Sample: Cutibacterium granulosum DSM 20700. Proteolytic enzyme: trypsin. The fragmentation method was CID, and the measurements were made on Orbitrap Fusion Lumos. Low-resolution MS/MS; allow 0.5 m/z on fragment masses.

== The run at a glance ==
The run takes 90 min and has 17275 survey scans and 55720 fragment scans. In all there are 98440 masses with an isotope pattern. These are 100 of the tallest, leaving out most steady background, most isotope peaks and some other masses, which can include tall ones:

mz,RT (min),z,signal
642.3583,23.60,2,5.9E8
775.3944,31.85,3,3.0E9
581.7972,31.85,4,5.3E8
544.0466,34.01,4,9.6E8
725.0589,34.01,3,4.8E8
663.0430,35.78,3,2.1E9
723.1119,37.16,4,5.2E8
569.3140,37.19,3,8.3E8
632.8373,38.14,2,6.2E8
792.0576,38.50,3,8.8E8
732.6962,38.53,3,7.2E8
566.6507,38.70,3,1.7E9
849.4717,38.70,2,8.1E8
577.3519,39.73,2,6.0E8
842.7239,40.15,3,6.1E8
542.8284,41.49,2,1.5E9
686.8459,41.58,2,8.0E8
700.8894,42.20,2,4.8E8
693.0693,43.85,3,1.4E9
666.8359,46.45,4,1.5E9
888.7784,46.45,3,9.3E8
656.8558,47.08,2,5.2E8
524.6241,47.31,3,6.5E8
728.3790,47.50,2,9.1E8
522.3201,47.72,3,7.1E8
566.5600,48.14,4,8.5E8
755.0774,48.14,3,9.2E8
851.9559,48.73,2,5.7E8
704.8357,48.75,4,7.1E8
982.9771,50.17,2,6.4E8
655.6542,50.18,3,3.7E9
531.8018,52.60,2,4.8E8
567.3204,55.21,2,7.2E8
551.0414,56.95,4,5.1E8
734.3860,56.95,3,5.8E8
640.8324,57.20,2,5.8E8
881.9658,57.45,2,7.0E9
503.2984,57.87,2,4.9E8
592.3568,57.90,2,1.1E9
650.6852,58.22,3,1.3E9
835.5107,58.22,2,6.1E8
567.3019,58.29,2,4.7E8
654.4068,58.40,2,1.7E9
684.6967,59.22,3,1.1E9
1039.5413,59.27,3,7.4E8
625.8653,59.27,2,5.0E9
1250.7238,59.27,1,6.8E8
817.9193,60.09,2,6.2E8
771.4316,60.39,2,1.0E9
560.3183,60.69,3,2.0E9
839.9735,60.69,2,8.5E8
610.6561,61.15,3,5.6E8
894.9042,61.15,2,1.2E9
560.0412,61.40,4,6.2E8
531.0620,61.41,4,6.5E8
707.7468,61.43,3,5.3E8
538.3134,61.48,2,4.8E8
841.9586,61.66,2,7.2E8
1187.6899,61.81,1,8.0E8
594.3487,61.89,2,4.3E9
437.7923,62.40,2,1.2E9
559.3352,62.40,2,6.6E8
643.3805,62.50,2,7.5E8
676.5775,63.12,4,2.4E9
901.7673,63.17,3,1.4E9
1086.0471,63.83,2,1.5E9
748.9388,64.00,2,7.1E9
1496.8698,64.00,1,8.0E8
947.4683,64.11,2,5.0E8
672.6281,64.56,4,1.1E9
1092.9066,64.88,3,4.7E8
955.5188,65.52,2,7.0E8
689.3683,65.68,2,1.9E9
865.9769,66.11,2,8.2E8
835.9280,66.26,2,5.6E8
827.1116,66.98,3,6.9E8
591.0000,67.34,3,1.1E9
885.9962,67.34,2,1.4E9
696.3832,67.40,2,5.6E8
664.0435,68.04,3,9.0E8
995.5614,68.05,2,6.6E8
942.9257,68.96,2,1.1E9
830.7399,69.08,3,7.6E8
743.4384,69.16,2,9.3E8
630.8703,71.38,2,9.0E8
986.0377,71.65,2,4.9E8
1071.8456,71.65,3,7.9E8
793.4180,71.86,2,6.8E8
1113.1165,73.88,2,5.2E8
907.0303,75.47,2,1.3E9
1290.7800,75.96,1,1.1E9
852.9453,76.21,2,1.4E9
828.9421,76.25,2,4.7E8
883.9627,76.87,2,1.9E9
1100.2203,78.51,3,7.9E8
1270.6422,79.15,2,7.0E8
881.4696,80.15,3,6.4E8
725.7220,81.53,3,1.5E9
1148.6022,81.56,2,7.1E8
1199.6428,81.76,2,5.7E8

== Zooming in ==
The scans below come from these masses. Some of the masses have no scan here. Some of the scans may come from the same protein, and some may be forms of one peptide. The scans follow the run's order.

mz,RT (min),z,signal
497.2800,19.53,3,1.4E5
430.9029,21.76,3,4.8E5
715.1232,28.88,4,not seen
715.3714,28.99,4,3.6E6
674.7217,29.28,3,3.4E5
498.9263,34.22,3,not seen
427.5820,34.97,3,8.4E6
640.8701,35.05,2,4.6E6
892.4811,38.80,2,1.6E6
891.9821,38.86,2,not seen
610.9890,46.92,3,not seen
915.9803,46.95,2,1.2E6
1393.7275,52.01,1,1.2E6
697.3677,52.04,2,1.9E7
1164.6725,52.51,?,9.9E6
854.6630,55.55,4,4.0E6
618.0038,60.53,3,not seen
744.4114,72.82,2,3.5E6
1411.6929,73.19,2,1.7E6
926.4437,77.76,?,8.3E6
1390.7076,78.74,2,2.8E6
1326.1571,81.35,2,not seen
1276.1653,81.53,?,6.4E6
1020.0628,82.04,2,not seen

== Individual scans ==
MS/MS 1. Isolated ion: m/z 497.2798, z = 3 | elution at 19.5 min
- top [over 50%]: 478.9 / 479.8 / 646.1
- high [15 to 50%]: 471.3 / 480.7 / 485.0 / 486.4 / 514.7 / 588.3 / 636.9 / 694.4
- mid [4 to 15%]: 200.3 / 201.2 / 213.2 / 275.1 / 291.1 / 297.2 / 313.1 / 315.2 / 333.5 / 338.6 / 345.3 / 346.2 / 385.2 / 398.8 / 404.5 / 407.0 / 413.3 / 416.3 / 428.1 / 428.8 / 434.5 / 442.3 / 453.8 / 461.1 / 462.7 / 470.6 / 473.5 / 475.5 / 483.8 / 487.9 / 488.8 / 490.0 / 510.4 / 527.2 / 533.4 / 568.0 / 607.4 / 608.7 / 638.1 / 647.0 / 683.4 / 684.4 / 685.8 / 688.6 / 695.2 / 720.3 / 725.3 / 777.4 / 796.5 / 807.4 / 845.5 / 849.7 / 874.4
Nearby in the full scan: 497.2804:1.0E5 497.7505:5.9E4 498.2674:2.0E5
Interpretation: AKGVDLVISGHTHR
Probability correct: 0.99
Other possibilities: nothing close
Fragment matches: b2+ = 200.3; b8++ = 398.8; y7++ = 404.5; y3+ = 413.3; b9++ = 442.3; y8++ = 453.8; b5+ = 471.3; y9++ = 510.4; y10++ = 568.0; y5+ = 607.4; y12++ = 646.1; b7+ = 683.4; b7+ M+1 = 684.4; y6+ = 694.4; y6+ M+1 = 695.2; b8+ = 796.5; y7+ = 807.4

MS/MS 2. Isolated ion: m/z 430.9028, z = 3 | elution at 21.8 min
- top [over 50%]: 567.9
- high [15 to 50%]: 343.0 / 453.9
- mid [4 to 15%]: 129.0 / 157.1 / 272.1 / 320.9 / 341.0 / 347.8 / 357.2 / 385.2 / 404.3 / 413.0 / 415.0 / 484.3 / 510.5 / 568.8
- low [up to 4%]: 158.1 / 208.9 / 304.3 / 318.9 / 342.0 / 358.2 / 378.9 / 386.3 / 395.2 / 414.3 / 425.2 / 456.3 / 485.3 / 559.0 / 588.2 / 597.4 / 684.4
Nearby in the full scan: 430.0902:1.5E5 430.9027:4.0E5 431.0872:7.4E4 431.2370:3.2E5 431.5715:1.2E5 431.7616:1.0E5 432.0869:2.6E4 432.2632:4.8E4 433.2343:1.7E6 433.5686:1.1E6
Compared with scan 1, this peptide measures about 199.13 Da lighter. Recurring here: scan 1's y7++, y8++, y9++ and y10++. Shifted by that mass, divided by the ion's charge: that scan's b5+ to 272.1 (b3+ here), b7+ to 484.3 (b5+ here), b8+ to 597.4 (b6+ here), b9++ to 343.0 (b7++ here).
Interpretation: GVDLVISGHTHR
Probability correct: 0.99
Other possibilities: nothing close
Fragment matches: a2+ = 129.0; b2+ or y1-H2O+ = 157.1; b3+ = 272.1; y5++ = 304.3; b7++ = 343.0; y6++ = 347.8; a4+ = 357.2; b4+ = 385.2; b4+ M+1 = 386.3; y7++ = 404.3; y8++ = 453.9; b5+ = 484.3; b5+ M+1 = 485.3; y9++ = 510.5; y10++ = 567.9; b6+ = 597.4; b7+ = 684.4

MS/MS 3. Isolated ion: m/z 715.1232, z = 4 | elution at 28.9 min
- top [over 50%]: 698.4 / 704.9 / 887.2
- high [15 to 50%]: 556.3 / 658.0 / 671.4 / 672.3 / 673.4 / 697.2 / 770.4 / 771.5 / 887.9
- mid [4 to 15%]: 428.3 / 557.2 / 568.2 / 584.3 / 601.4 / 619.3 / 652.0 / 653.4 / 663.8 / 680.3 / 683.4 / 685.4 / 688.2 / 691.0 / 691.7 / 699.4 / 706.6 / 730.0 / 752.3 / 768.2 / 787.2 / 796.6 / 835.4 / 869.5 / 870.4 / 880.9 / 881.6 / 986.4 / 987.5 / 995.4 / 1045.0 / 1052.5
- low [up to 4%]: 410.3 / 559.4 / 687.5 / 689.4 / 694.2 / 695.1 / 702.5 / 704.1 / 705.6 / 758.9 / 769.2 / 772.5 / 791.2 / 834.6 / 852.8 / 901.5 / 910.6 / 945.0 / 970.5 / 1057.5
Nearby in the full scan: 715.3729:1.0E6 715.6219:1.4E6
Interpretation: AKGVDLVISGHTHRDDVSTVVDGASGHK
Probability correct: 0.99
Other possibilities: nothing close
Fragment matches: y4-H2O+ = 410.3; y4+ = 428.3; y6+ = 556.3; y6+ M+1 = 557.2; b6+ = 584.3; b19+++ = 663.8; y7+ = 671.4; y7+ M+1 = 672.3; b7+ = 683.4; y8+ = 770.4; y8+ M+1 = 771.5; b8+ = 796.6; y9+ = 869.5; y26+++ = 887.2; y10+ = 970.5; b20++ = 1045.0; y11+ = 1057.5

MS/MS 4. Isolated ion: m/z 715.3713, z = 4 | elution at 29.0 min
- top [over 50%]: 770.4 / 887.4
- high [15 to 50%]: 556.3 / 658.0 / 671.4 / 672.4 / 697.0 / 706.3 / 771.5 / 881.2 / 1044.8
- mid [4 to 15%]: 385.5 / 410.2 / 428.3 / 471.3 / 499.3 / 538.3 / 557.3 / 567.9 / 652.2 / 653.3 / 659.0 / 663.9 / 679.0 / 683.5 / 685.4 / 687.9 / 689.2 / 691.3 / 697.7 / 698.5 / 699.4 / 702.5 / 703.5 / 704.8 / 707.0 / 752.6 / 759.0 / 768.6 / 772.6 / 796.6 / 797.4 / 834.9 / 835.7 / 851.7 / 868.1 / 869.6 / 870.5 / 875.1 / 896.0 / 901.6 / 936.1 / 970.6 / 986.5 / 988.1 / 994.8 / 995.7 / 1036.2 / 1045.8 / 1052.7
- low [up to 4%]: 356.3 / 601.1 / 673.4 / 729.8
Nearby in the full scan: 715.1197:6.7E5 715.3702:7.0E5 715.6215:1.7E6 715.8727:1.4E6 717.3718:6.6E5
Interpretation: AKGVDLVISGHTHRDDVSTVVDGASGHK at M+1
Probability correct: 0.99
Other possibilities: nothing close
Fragment matches: b4+ = 356.3; y4+ = 428.3; b5+ = 471.3; y5+ = 499.3; y6-H2O+ = 538.3; y6+ = 556.3; y6+ M+1 = 557.3; y7-H2O+ = 653.3; b19+++ = 663.9; y7+ = 671.4; y7+ M+1 = 672.4; b7+ = 683.5; b20+++ = 697.0; a8+ = 768.6; y8+ = 770.4; y8+ M+1 = 771.5; b8+ = 796.6; y9+ = 869.6; y9+ M+1 = 870.5; y10+ = 970.6; y19++ = 988.1; b20++ = 1044.8

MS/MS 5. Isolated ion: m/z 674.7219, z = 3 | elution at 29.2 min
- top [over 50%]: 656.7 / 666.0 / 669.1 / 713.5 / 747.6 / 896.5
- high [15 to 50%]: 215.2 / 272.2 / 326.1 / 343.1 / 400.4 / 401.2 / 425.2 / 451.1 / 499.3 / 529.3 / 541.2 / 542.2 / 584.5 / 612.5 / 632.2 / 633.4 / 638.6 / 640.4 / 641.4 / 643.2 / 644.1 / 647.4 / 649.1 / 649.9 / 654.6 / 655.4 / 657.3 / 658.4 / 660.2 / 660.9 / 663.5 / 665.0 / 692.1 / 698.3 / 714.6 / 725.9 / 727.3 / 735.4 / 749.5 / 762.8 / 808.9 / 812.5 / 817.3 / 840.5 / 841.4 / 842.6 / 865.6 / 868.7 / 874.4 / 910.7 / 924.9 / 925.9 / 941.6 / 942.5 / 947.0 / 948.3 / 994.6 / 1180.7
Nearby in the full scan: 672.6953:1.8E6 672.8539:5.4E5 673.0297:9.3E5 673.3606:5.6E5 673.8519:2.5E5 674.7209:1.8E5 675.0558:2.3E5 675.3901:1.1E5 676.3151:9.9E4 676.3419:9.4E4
Interpretation: LTGTRPTPTRVETLVGPAR
Probability correct: 0.99
Other possibilities: nothing close
Fragment matches: b2+ = 215.2; b3+ = 272.2; y3+ = 343.1; y4+ or y11+++ = 400.4; y5+ = 499.3; b5+ = 529.3; b10++ = 541.2; y16+++ = 584.5; y6+ = 612.5; b12++ = 655.4; parent-H2O+++ = 669.1; y7+ = 713.5; y7+ M+1 = 714.6; b7+ = 727.3; y14++ = 747.6; b16++ = 840.5; b18++ = 924.9; y9+ = 941.6; b11+ = 1180.7

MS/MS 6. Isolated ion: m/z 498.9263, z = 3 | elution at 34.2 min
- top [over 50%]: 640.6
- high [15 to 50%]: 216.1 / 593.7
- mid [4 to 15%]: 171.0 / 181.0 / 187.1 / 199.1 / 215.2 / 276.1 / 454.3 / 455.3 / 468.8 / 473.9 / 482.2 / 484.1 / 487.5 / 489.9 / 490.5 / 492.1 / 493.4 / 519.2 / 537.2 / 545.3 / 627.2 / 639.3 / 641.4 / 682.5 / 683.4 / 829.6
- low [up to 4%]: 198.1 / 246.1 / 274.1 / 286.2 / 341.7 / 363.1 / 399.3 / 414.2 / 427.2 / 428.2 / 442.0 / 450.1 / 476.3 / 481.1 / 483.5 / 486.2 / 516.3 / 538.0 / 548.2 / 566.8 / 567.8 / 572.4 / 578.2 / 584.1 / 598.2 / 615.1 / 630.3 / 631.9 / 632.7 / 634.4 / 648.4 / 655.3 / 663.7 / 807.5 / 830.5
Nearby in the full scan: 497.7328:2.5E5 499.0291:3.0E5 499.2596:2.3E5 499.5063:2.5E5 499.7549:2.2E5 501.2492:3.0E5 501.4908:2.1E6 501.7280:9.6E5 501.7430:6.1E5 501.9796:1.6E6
Interpretation: SQFEGVHWHIVR
Probability correct: 0.85
Other possibilities: something unlisted (confidence 0.15)
Fragment matches: b2+ = 216.1; y2+ = 274.1; b3+ = 363.1; b4+ = 492.1; y10++ = 640.6; b6+ = 648.4

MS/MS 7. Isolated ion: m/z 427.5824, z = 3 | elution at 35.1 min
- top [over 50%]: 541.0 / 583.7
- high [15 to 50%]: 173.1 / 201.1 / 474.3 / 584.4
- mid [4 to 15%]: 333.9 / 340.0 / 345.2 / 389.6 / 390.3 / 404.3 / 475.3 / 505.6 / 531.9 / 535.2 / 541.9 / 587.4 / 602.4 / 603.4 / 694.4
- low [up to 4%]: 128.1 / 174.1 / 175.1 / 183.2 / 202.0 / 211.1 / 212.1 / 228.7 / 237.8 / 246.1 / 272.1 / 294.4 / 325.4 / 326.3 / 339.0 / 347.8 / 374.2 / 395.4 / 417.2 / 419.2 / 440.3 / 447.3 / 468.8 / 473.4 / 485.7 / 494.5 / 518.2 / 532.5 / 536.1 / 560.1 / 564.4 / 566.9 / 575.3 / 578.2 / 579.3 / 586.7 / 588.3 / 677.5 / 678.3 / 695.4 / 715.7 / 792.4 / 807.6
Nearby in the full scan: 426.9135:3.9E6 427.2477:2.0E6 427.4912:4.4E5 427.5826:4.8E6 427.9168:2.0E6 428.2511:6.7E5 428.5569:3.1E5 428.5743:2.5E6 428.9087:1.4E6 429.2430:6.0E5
Interpretation: SLAAHTLIEVAR
Probability correct: 0.99
Other possibilities: nothing close
Fragment matches: a2+ or y3++ = 173.1; b2+ = 201.1; y2+ = 246.1; b3+ = 272.1; y3+ = 345.2; b7++ = 347.8; b8++ = 404.3; b9++ = 468.8; y4+ = 474.3; y4+ M+1 = 475.3; y9++ = 505.6; b10++ = 518.2; y10-H2O++ = 531.9; y10++ = 541.0; y5+ = 587.4; y5+ M+1 = 588.3; b7+ = 694.4; b7+ M+1 = 695.4; b8+ = 807.6

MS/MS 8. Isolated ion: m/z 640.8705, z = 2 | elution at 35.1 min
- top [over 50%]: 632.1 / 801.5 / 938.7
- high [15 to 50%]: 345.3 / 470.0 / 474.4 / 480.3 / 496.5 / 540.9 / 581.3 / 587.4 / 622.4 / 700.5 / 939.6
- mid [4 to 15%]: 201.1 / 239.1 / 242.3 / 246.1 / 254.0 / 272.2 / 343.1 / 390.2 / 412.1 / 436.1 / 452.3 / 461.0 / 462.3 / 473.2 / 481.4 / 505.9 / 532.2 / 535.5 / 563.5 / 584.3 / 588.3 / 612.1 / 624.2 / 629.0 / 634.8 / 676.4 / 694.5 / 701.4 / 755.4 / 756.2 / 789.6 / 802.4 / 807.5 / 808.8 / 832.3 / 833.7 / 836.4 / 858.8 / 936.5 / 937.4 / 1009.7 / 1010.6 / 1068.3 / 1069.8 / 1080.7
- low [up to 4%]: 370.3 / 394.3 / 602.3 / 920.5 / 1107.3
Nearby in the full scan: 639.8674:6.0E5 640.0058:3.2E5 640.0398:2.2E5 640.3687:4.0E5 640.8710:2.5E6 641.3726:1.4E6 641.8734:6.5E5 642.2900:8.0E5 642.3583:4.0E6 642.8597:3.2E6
The same neutral mass as scan 7, in a different charge state and at about the same time. Recurring here: scan 7's b3+, b7+, b8+, y2+, y3+, y4+, y5+ and y10++.
Interpretation: SLAAHTLIEVAR
Probability correct: 0.99
Other possibilities: nothing close
Fragment matches: b2+ = 201.1; y2+ = 246.1; b3+ = 272.2; y3+ = 345.3; a5+ = 452.3; y8-H2O++ = 461.0; b5-H2O+ = 462.3; y8++ = 470.0; y4+ = 474.4; b5+ = 480.3; b5+ M+1 = 481.4; y9-H2O++ = 496.5; y10++ = 540.9; b6-H2O+ = 563.5; b6+ = 581.3; y5+ = 587.4; y5+ M+1 = 588.3; parent-H2O++ = 632.1; b7-H2O+ = 676.4; b7+ = 694.5; y6+ = 700.5; y6+ M+1 = 701.4; b8-H2O+ = 789.6; y7+ = 801.5; y7+ M+1 = 802.4; b8+ = 807.5; y8-H2O+ = 920.5; b9+ = 936.5; y8+ = 938.7; y8+ M+1 = 939.6; y9+ = 1009.7; y10+ = 1080.7

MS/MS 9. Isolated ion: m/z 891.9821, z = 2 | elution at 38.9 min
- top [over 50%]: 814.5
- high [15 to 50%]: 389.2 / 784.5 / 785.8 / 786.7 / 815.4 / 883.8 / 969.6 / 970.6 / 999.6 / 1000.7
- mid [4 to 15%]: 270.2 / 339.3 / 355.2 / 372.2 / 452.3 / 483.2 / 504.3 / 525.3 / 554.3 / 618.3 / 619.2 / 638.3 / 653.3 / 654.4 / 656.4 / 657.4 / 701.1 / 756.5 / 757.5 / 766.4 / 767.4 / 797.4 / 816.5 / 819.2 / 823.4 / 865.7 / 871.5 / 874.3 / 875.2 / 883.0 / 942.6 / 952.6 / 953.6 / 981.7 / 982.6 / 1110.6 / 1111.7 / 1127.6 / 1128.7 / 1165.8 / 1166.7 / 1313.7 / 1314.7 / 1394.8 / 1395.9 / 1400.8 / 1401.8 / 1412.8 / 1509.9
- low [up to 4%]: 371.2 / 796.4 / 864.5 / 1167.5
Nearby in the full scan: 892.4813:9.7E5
Interpretation: VLGLSWQGKPVNDNQK
Probability correct: 0.99
Other possibilities: nothing close
Fragment matches: b3+ = 270.2; a4+ = 355.2; y3-H2O+ = 371.2; y3-NH3+ = 372.2; y3+ = 389.2; b5-H2O+ = 452.3; y4+ = 504.3; y5+ = 618.3; b6-H2O+ = 638.3; b6+ = 656.4; y11++ = 657.4; y12++ = 701.1; a7+ = 756.5; y13++ = 757.5; b7-H2O+ = 766.4; b7-NH3+ = 767.4; b7+ = 784.5; y7-H2O+ = 796.4; y7-NH3+ = 797.4; y7+ = 814.5; y7+ M+1 = 815.4; parent-H2O++ = 883.0; parent-NH3++ = 883.8; y8+ = 942.6; b9-NH3+ = 952.6; b9+ = 969.6; b9+ M+1 = 970.6; y9-NH3+ = 982.6; y9+ = 999.6; y9+ M+1 = 1000.7; y10-NH3+ = 1110.6; y10-NH3+ M+1 = 1111.7; y10+ = 1127.6; b11+ = 1165.8; y11+ = 1313.7; y11+ M+1 = 1314.7; b13+ = 1394.8; b13+ M+1 = 1395.9; y12+ = 1400.8; y12+ M+1 = 1401.8

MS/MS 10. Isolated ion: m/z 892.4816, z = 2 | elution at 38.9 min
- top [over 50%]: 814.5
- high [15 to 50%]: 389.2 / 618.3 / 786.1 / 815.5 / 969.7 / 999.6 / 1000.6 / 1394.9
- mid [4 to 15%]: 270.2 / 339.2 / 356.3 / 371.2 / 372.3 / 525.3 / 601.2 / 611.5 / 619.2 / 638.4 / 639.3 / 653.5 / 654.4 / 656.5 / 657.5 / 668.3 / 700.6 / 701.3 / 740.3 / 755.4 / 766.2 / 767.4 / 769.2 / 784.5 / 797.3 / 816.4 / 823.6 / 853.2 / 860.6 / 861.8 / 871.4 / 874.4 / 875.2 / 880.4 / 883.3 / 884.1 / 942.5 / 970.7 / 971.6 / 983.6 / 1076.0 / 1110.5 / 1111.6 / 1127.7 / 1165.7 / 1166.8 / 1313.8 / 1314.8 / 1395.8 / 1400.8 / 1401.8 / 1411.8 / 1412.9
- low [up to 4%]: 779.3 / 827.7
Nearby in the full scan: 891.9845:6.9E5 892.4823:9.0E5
Interpretation: VLGLSWQGKPVNDNQK at M+1
Probability correct: 0.99
Other possibilities: nothing close
Fragment matches: b3+ = 270.2; y3-H2O+ = 371.2; y3+ = 389.2; y5+ = 618.3; y5+ M+1 = 619.2; b6-H2O+ = 638.4; b6+ = 656.5; y12++ = 701.3; b7+ = 784.5; y14++ = 786.1; y7+ = 814.5; y7+ M+1 = 815.5; b8-H2O+ = 823.6; parent-H2O++ = 883.3; y8+ = 942.5; b9+ = 969.7; b9+ M+1 = 970.7; y9+ = 999.6; y9+ M+1 = 1000.6; y10+ = 1127.7; b11+ = 1165.7; b11+ M+1 = 1166.8; y11+ = 1313.8; y11+ M+1 = 1314.8; b13+ = 1394.9; b13+ M+1 = 1395.8; y12+ = 1400.8; y12+ M+1 = 1401.8

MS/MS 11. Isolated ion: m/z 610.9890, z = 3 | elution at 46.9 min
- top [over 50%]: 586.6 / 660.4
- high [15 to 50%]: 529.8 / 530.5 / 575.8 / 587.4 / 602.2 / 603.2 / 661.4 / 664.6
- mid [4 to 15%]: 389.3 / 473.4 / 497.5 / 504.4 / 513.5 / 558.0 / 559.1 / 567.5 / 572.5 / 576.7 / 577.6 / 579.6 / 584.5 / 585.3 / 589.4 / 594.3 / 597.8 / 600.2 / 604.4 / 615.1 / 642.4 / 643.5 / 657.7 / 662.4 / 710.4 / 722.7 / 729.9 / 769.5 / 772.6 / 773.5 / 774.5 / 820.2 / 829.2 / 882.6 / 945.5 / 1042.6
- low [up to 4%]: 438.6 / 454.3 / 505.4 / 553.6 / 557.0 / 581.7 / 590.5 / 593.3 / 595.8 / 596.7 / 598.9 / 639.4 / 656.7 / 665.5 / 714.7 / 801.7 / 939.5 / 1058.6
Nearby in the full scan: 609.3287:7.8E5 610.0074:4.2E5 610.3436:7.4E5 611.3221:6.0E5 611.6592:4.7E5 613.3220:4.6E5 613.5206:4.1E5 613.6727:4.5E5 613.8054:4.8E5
Interpretation: RASC[Carbamidomethyl]EQAAALLGVDTLR
Probability correct: 0.99
Other possibilities: nothing close
Fragment matches: y3+ = 389.3; b9++ = 473.4; y4+ = 504.4; y4+ M+1 = 505.4; b10++ = 529.8; b11++ = 586.6; y5+ = 603.2; y6-H2O+ = 642.4; y6-H2O+ M+1 = 643.5; y6+ = 660.4; y6+ M+1 = 661.4; b13++ = 664.6; b15++ = 772.6; y7+ = 773.5; y7+ M+1 = 774.5; b9+ = 945.5; b10+ = 1058.6

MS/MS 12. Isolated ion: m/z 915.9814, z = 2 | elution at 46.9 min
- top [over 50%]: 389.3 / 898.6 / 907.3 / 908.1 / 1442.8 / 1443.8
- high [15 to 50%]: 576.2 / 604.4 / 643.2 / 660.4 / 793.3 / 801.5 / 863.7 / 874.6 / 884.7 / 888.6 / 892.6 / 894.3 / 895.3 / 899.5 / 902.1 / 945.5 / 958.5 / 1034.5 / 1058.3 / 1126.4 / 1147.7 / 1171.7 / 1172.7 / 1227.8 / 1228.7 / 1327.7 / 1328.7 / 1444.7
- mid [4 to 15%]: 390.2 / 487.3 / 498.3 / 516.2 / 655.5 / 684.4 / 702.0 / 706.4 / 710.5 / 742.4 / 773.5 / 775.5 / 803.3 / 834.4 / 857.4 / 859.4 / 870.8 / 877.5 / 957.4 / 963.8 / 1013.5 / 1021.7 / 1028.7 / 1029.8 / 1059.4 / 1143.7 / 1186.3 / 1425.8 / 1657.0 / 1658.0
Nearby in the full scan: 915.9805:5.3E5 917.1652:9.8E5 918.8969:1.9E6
Same neutral mass as scan 11, at another charge and at about the same time. The peaks in common include scan 11's b9+, y3+, y6+ and y7+.
Interpretation: RASC[Carbamidomethyl]EQAAALLGVDTLR
Probability correct: 0.99
Other possibilities: nothing close
Fragment matches: y3+ = 389.3; y3+ M+1 = 390.2; y4-NH3+ = 487.3; a5+ = 576.2; b5+ = 604.4; y6+ = 660.4; y7+ = 773.5; a7+ = 775.5; b7+ = 803.3; b8-NH3+ = 857.4; b8+ = 874.6; parent-H2O++ = 907.3; b9+ = 945.5; y10+ = 1028.7; b11+ = 1171.7; b11+ M+1 = 1172.7; y12+ = 1227.8; b13+ = 1327.7; b13+ M+1 = 1328.7; b14-NH3+ = 1425.8; b14+ = 1442.8; b16+ = 1657.0

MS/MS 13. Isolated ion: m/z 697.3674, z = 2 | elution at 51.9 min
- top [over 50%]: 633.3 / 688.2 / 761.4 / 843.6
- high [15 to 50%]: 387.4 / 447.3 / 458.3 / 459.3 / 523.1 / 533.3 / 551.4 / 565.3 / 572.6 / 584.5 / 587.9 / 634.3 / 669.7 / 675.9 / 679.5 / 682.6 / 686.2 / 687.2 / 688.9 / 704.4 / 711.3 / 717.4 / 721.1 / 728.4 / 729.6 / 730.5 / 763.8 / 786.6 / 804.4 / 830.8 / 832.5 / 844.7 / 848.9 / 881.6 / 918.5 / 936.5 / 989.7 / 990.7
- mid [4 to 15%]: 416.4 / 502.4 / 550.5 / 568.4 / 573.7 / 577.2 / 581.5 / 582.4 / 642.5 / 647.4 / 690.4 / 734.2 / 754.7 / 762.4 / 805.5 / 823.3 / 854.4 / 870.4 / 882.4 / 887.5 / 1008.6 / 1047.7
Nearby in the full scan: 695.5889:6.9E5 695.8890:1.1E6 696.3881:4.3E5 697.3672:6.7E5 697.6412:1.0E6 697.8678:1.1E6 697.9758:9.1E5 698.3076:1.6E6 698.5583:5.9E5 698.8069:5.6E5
Interpretation: MTGGGFGGSAIALVR
Probability correct: 0.99
Other possibilities: nothing close
Fragment matches: y3+ = 387.4; y4+ = 458.3; y4+ M+1 = 459.3; b6-H2O+ = 533.3; b6+ = 551.4; y13++ = 581.5; y6+ = 642.5; b8-H2O+ = 647.4; parent-H2O++ = 688.2; y7+ = 729.6; y7+ M+1 = 730.5; y8+ = 786.6; b10+ = 823.3; y9+ = 843.6; y9+ M+1 = 844.7; b11-H2O+ = 918.5; b11+ = 936.5; y10+ = 990.7; y11+ = 1047.7

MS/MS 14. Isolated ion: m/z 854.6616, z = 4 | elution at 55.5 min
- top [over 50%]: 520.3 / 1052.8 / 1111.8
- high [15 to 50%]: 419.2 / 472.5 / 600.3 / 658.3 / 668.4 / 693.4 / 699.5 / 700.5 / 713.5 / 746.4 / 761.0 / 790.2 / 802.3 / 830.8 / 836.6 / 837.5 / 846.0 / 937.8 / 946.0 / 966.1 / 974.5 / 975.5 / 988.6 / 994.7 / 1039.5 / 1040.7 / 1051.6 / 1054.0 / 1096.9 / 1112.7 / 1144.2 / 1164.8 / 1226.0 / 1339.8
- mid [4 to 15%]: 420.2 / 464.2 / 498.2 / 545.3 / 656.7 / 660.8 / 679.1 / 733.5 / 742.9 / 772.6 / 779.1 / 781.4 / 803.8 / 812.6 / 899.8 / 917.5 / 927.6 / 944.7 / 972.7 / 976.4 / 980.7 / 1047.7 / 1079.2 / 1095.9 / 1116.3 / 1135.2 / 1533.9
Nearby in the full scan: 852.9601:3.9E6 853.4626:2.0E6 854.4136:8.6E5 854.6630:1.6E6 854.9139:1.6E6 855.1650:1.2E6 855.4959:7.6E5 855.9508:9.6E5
Interpretation: not identified

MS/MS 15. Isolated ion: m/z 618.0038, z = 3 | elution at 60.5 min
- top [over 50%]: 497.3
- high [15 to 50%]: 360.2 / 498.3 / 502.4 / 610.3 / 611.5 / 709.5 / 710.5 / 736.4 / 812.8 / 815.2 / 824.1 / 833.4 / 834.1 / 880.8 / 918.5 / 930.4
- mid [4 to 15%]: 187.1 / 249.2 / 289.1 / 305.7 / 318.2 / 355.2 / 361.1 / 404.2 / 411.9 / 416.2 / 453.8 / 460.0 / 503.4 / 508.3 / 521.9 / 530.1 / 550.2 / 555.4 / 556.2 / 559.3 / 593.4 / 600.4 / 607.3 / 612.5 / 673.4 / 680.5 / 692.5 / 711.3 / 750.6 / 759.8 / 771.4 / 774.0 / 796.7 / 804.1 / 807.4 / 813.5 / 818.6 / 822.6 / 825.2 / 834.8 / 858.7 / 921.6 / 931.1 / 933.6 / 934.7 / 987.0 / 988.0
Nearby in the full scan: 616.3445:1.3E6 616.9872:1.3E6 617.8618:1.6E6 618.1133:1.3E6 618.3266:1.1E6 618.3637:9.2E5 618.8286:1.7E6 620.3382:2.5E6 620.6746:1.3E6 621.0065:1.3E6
Interpretation: none found

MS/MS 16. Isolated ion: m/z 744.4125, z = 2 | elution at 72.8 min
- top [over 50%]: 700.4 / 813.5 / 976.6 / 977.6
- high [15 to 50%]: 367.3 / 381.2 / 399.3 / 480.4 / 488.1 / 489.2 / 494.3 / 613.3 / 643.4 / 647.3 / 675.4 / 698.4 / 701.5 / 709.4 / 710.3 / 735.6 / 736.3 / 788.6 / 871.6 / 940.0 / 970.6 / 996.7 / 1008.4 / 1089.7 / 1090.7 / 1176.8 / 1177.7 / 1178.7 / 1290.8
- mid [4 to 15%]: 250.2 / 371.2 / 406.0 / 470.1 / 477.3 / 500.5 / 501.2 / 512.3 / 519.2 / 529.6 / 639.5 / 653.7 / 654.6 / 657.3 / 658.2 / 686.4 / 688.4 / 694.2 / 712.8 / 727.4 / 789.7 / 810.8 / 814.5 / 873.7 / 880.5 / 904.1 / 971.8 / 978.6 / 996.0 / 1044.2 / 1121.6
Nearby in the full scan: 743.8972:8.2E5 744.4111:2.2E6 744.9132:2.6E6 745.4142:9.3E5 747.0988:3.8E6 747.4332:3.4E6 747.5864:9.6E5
Interpretation: TPLSIYLGYLGYK
Probability correct: 0.99
Other possibilities: nothing close
Fragment matches: y3+ = 367.3; b4+ = 399.3; y4+ = 480.4; b5-H2O+ = 494.3; b5+ = 512.3; y5+ = 643.4; b6+ = 675.4; y12++ = 694.2; y6+ = 700.4; y6+ M+1 = 701.5; parent-H2O++ = 735.6; parent-NH3++ = 736.3; b7+ = 788.6; b7+ M+1 = 789.7; y7+ = 813.5; y7+ M+1 = 814.5; y8+ = 976.6; y8+ M+1 = 977.6; y9+ = 1089.7; y9+ M+1 = 1090.7; b10+ = 1121.6; y10+ = 1176.8; y10+ M+1 = 1177.7

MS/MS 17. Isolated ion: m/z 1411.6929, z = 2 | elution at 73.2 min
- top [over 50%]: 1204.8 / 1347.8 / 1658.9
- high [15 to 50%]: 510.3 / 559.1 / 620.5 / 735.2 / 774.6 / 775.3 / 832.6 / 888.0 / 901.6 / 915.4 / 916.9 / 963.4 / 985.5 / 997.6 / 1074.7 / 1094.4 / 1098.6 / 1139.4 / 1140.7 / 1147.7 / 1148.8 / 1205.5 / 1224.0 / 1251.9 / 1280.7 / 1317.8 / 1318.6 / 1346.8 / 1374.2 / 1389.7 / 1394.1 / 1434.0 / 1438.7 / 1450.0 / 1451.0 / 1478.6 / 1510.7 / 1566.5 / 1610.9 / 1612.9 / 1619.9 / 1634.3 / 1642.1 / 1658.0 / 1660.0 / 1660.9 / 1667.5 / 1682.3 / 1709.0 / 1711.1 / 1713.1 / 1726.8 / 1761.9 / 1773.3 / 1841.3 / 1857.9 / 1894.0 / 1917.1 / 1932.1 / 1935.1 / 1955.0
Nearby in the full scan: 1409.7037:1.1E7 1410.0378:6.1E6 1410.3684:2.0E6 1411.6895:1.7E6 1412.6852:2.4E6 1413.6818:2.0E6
Interpretation: ISTSGSHVEELAEMLPVVDAAHRC[Carbamidomethyl]GR at M+1
Probability correct: 0.60
Other possibilities: LRSRLEDVSVLLEFAAEGDDEDSEK (confidence 0.05); something unlisted (confidence 0.35)
The evidence is split between these peptides.
Fragment matches under the best match: y15-H2O++ or b16-H2O++ = 832.6; y10+ or b11+ = 1140.7; y14+ = 1610.9

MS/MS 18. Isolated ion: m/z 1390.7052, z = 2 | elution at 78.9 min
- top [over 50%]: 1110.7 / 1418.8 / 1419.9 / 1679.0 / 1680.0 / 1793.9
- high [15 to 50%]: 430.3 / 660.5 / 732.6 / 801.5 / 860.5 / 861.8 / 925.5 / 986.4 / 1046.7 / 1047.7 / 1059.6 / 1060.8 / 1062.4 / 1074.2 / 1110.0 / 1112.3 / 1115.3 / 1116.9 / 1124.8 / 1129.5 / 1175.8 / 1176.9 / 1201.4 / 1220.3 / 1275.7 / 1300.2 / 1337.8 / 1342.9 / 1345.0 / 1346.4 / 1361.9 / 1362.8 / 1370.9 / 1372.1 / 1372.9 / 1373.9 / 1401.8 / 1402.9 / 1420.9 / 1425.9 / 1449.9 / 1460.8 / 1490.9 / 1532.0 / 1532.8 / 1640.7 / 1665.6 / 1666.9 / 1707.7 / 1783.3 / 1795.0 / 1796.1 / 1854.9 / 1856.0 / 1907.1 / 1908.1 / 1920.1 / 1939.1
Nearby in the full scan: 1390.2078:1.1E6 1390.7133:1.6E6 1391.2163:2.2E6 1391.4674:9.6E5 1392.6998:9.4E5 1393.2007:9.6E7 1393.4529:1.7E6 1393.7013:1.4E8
Interpretation: SMVEDTPILDFIGSVEADTVSN[Deamidated]ALKK
Probability correct: 0.85
Other possibilities: something unlisted (confidence 0.15)
Fragment matches: a7+ = 732.6; y8+ = 861.8; y10+ = 1047.7; y20++ = 1059.6; y12+ = 1275.7; b12+ = 1361.9; b13+ = 1418.8; y14+ = 1419.9; y14+ M+1 = 1420.9; y16+ = 1680.0; b18+ = 1920.1

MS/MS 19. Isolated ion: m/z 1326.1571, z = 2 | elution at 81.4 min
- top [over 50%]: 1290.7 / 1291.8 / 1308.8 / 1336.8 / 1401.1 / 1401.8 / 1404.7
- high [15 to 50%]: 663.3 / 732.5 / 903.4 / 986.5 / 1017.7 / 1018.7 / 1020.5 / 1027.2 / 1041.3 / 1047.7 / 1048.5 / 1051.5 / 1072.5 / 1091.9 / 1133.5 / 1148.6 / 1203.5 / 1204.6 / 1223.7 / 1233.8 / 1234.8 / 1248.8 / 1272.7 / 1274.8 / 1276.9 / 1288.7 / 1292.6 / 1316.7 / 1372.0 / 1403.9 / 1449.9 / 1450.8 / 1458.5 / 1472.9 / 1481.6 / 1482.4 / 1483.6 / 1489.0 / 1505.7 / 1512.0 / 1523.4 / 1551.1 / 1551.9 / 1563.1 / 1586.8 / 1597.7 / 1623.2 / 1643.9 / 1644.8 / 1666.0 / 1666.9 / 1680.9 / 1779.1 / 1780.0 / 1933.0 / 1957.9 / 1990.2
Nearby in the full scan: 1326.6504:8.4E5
Against scan 18, the neutral mass is about 129.10 Da lighter. Shifted by that mass: scan 18's y8+ to 732.5 (y7+ here), y14+ to 1290.7 (y13+ here), y16+ to 1551.1 (y15+ here).
Interpretation: SMVEDTPILDFIGSVEADTVSNALK
Probability correct: 0.90
Other possibilities: nothing close
Fragment matches: b6+ = 663.3; y7+ = 732.5; b9+ = 986.5; y10+ = 1047.7; y12+ = 1233.8; b11+ = 1248.8; y13-H2O+ = 1272.7; y13+ = 1290.7; y14+ = 1403.9; b14+ = 1505.7; y15+ = 1551.1; b15-H2O+ = 1586.8; y16+ = 1666.0; y16+ M+1 = 1666.9; y17+ = 1779.1; y17+ M+1 = 1780.0

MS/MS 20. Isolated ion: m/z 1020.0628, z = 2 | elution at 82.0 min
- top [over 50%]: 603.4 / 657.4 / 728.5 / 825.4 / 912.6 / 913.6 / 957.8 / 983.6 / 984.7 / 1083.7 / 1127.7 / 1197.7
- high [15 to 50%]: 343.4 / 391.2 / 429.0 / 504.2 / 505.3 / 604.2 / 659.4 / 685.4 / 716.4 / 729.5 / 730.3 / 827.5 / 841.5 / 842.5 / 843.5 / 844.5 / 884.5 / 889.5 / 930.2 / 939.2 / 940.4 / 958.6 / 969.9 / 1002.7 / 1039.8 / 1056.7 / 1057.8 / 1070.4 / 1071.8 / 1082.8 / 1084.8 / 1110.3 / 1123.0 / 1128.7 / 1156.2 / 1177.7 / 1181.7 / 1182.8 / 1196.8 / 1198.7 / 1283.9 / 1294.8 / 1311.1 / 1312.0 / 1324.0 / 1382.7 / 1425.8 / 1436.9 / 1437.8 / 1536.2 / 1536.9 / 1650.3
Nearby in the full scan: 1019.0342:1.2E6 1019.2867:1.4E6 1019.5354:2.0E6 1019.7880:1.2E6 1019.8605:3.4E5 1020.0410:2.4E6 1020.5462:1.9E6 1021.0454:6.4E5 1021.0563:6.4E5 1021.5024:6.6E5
Interpretation: [Gln->pyro-Glu]-QVPFDLAASGLQLLVIDTR
Probability correct: 0.85
Other possibilities: something unlisted (confidence 0.15)
Fragment matches: y3+ = 391.2; y4+ = 504.2; y4+ M+1 = 505.3; y5+ = 603.4; y5+ M+1 = 604.2; y6+ = 716.4; b8+ = 825.4; a9+ = 884.5; b9+ = 912.6; y8+ = 957.8; y8+ M+1 = 958.6; b11+ = 1082.8; y10+ = 1127.7; y10+ M+1 = 1128.7; b13+ = 1324.0; b14+ = 1436.9

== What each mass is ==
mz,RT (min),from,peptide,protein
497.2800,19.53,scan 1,AKGVDLVISGHTHR,"2',3'-cyclic-nucleotide 2'-phosphodiesterase (U1G9W0)"
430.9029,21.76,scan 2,GVDLVISGHTHR,"2',3'-cyclic-nucleotide 2'-phosphodiesterase (U1G9W0)"
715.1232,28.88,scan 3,AKGVDLVISGHTHRDDVSTVVDGASGHK,"2',3'-cyclic-nucleotide 2'-phosphodiesterase (U1G9W0)"
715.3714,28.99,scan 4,AKGVDLVISGHTHRDDVSTVVDGASGHK at M+1,"2',3'-cyclic-nucleotide 2'-phosphodiesterase (U1G9W0)"
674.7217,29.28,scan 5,LTGTRPTPTRVETLVGPAR,Bacterial SCP orthologue domain-containing protein (U1EVQ4)
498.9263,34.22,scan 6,SQFEGVHWHIVR,"Putative pyruvate, phosphate dikinase regulatory protein (U1FBQ9)"
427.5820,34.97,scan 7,SLAAHTLIEVAR,Bacterial SCP orthologue domain-containing protein (U1EVQ4)
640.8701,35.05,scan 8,SLAAHTLIEVAR,Bacterial SCP orthologue domain-containing protein (U1EVQ4)
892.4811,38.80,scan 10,VLGLSWQGKPVNDNQK at M+1,"2',3'-cyclic-nucleotide 2'-phosphodiesterase (U1G9W0)"
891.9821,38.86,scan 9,VLGLSWQGKPVNDNQK,"2',3'-cyclic-nucleotide 2'-phosphodiesterase (U1G9W0)"
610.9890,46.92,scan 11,RASC[Carbamidomethyl]EQAAALLGVDTLR,Galactokinase (U1EZ08)
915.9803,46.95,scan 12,RASC[Carbamidomethyl]EQAAALLGVDTLR,Galactokinase (U1EZ08)
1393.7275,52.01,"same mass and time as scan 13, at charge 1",MTGGGFGGSAIALVR,Galactokinase (U1EZ08)
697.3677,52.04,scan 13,MTGGGFGGSAIALVR,Galactokinase (U1EZ08)
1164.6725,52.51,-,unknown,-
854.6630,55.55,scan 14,unknown,-
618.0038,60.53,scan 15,unknown,-
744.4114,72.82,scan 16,TPLSIYLGYLGYK,"Putative pyruvate, phosphate dikinase regulatory protein (U1FBQ9)"
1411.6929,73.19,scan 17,ISTSGSHVEELAEMLPVVDAAHRC[Carbamidomethyl]GR at M+1 (uncertain),"Bacterial SCP orthologue domain-containing protein (U1EVQ4), if the peptide is right"
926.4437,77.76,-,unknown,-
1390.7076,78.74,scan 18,SMVEDTPILDFIGSVEADTVSN[Deamidated]ALKK,"2',3'-cyclic-nucleotide 2'-phosphodiesterase (U1G9W0)"
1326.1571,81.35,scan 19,SMVEDTPILDFIGSVEADTVSNALK,"2',3'-cyclic-nucleotide 2'-phosphodiesterase (U1G9W0)"
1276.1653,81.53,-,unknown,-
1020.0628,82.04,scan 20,[Gln->pyro-Glu]-QVPFDLAASGLQLLVIDTR,Galactokinase (U1EZ08)

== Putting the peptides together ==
- Scans 1, 2, 3, 4, 9, 10, 18 and 19: 6 peptides of 2',3'-cyclic-nucleotide 2'-phosphodiesterase (H641_09413, U1G9W0). These scans cover residues 270-297, 382-407 and 523-538 of its 657 residues.
- Scans 5, 7 and 8: 2 peptides of Bacterial SCP orthologue domain-containing protein (H641_07447, U1EVQ4). These scans cover residues 75-86 and 111-129 of its 258 residues. Scan 17 may belong here too.
- Scans 6 and 16: 2 peptides of Putative pyruvate, phosphate dikinase regulatory protein (H641_04388, U1FBQ9). These scans cover residues 28-39 and 163-175 of its 294 residues.
- Scans 11, 12, 13 and 20: 3 peptides of Galactokinase (H641_04738, U1EZ08). These scans cover residues 234-252, 266-282 and 367-381 of its 419 residues.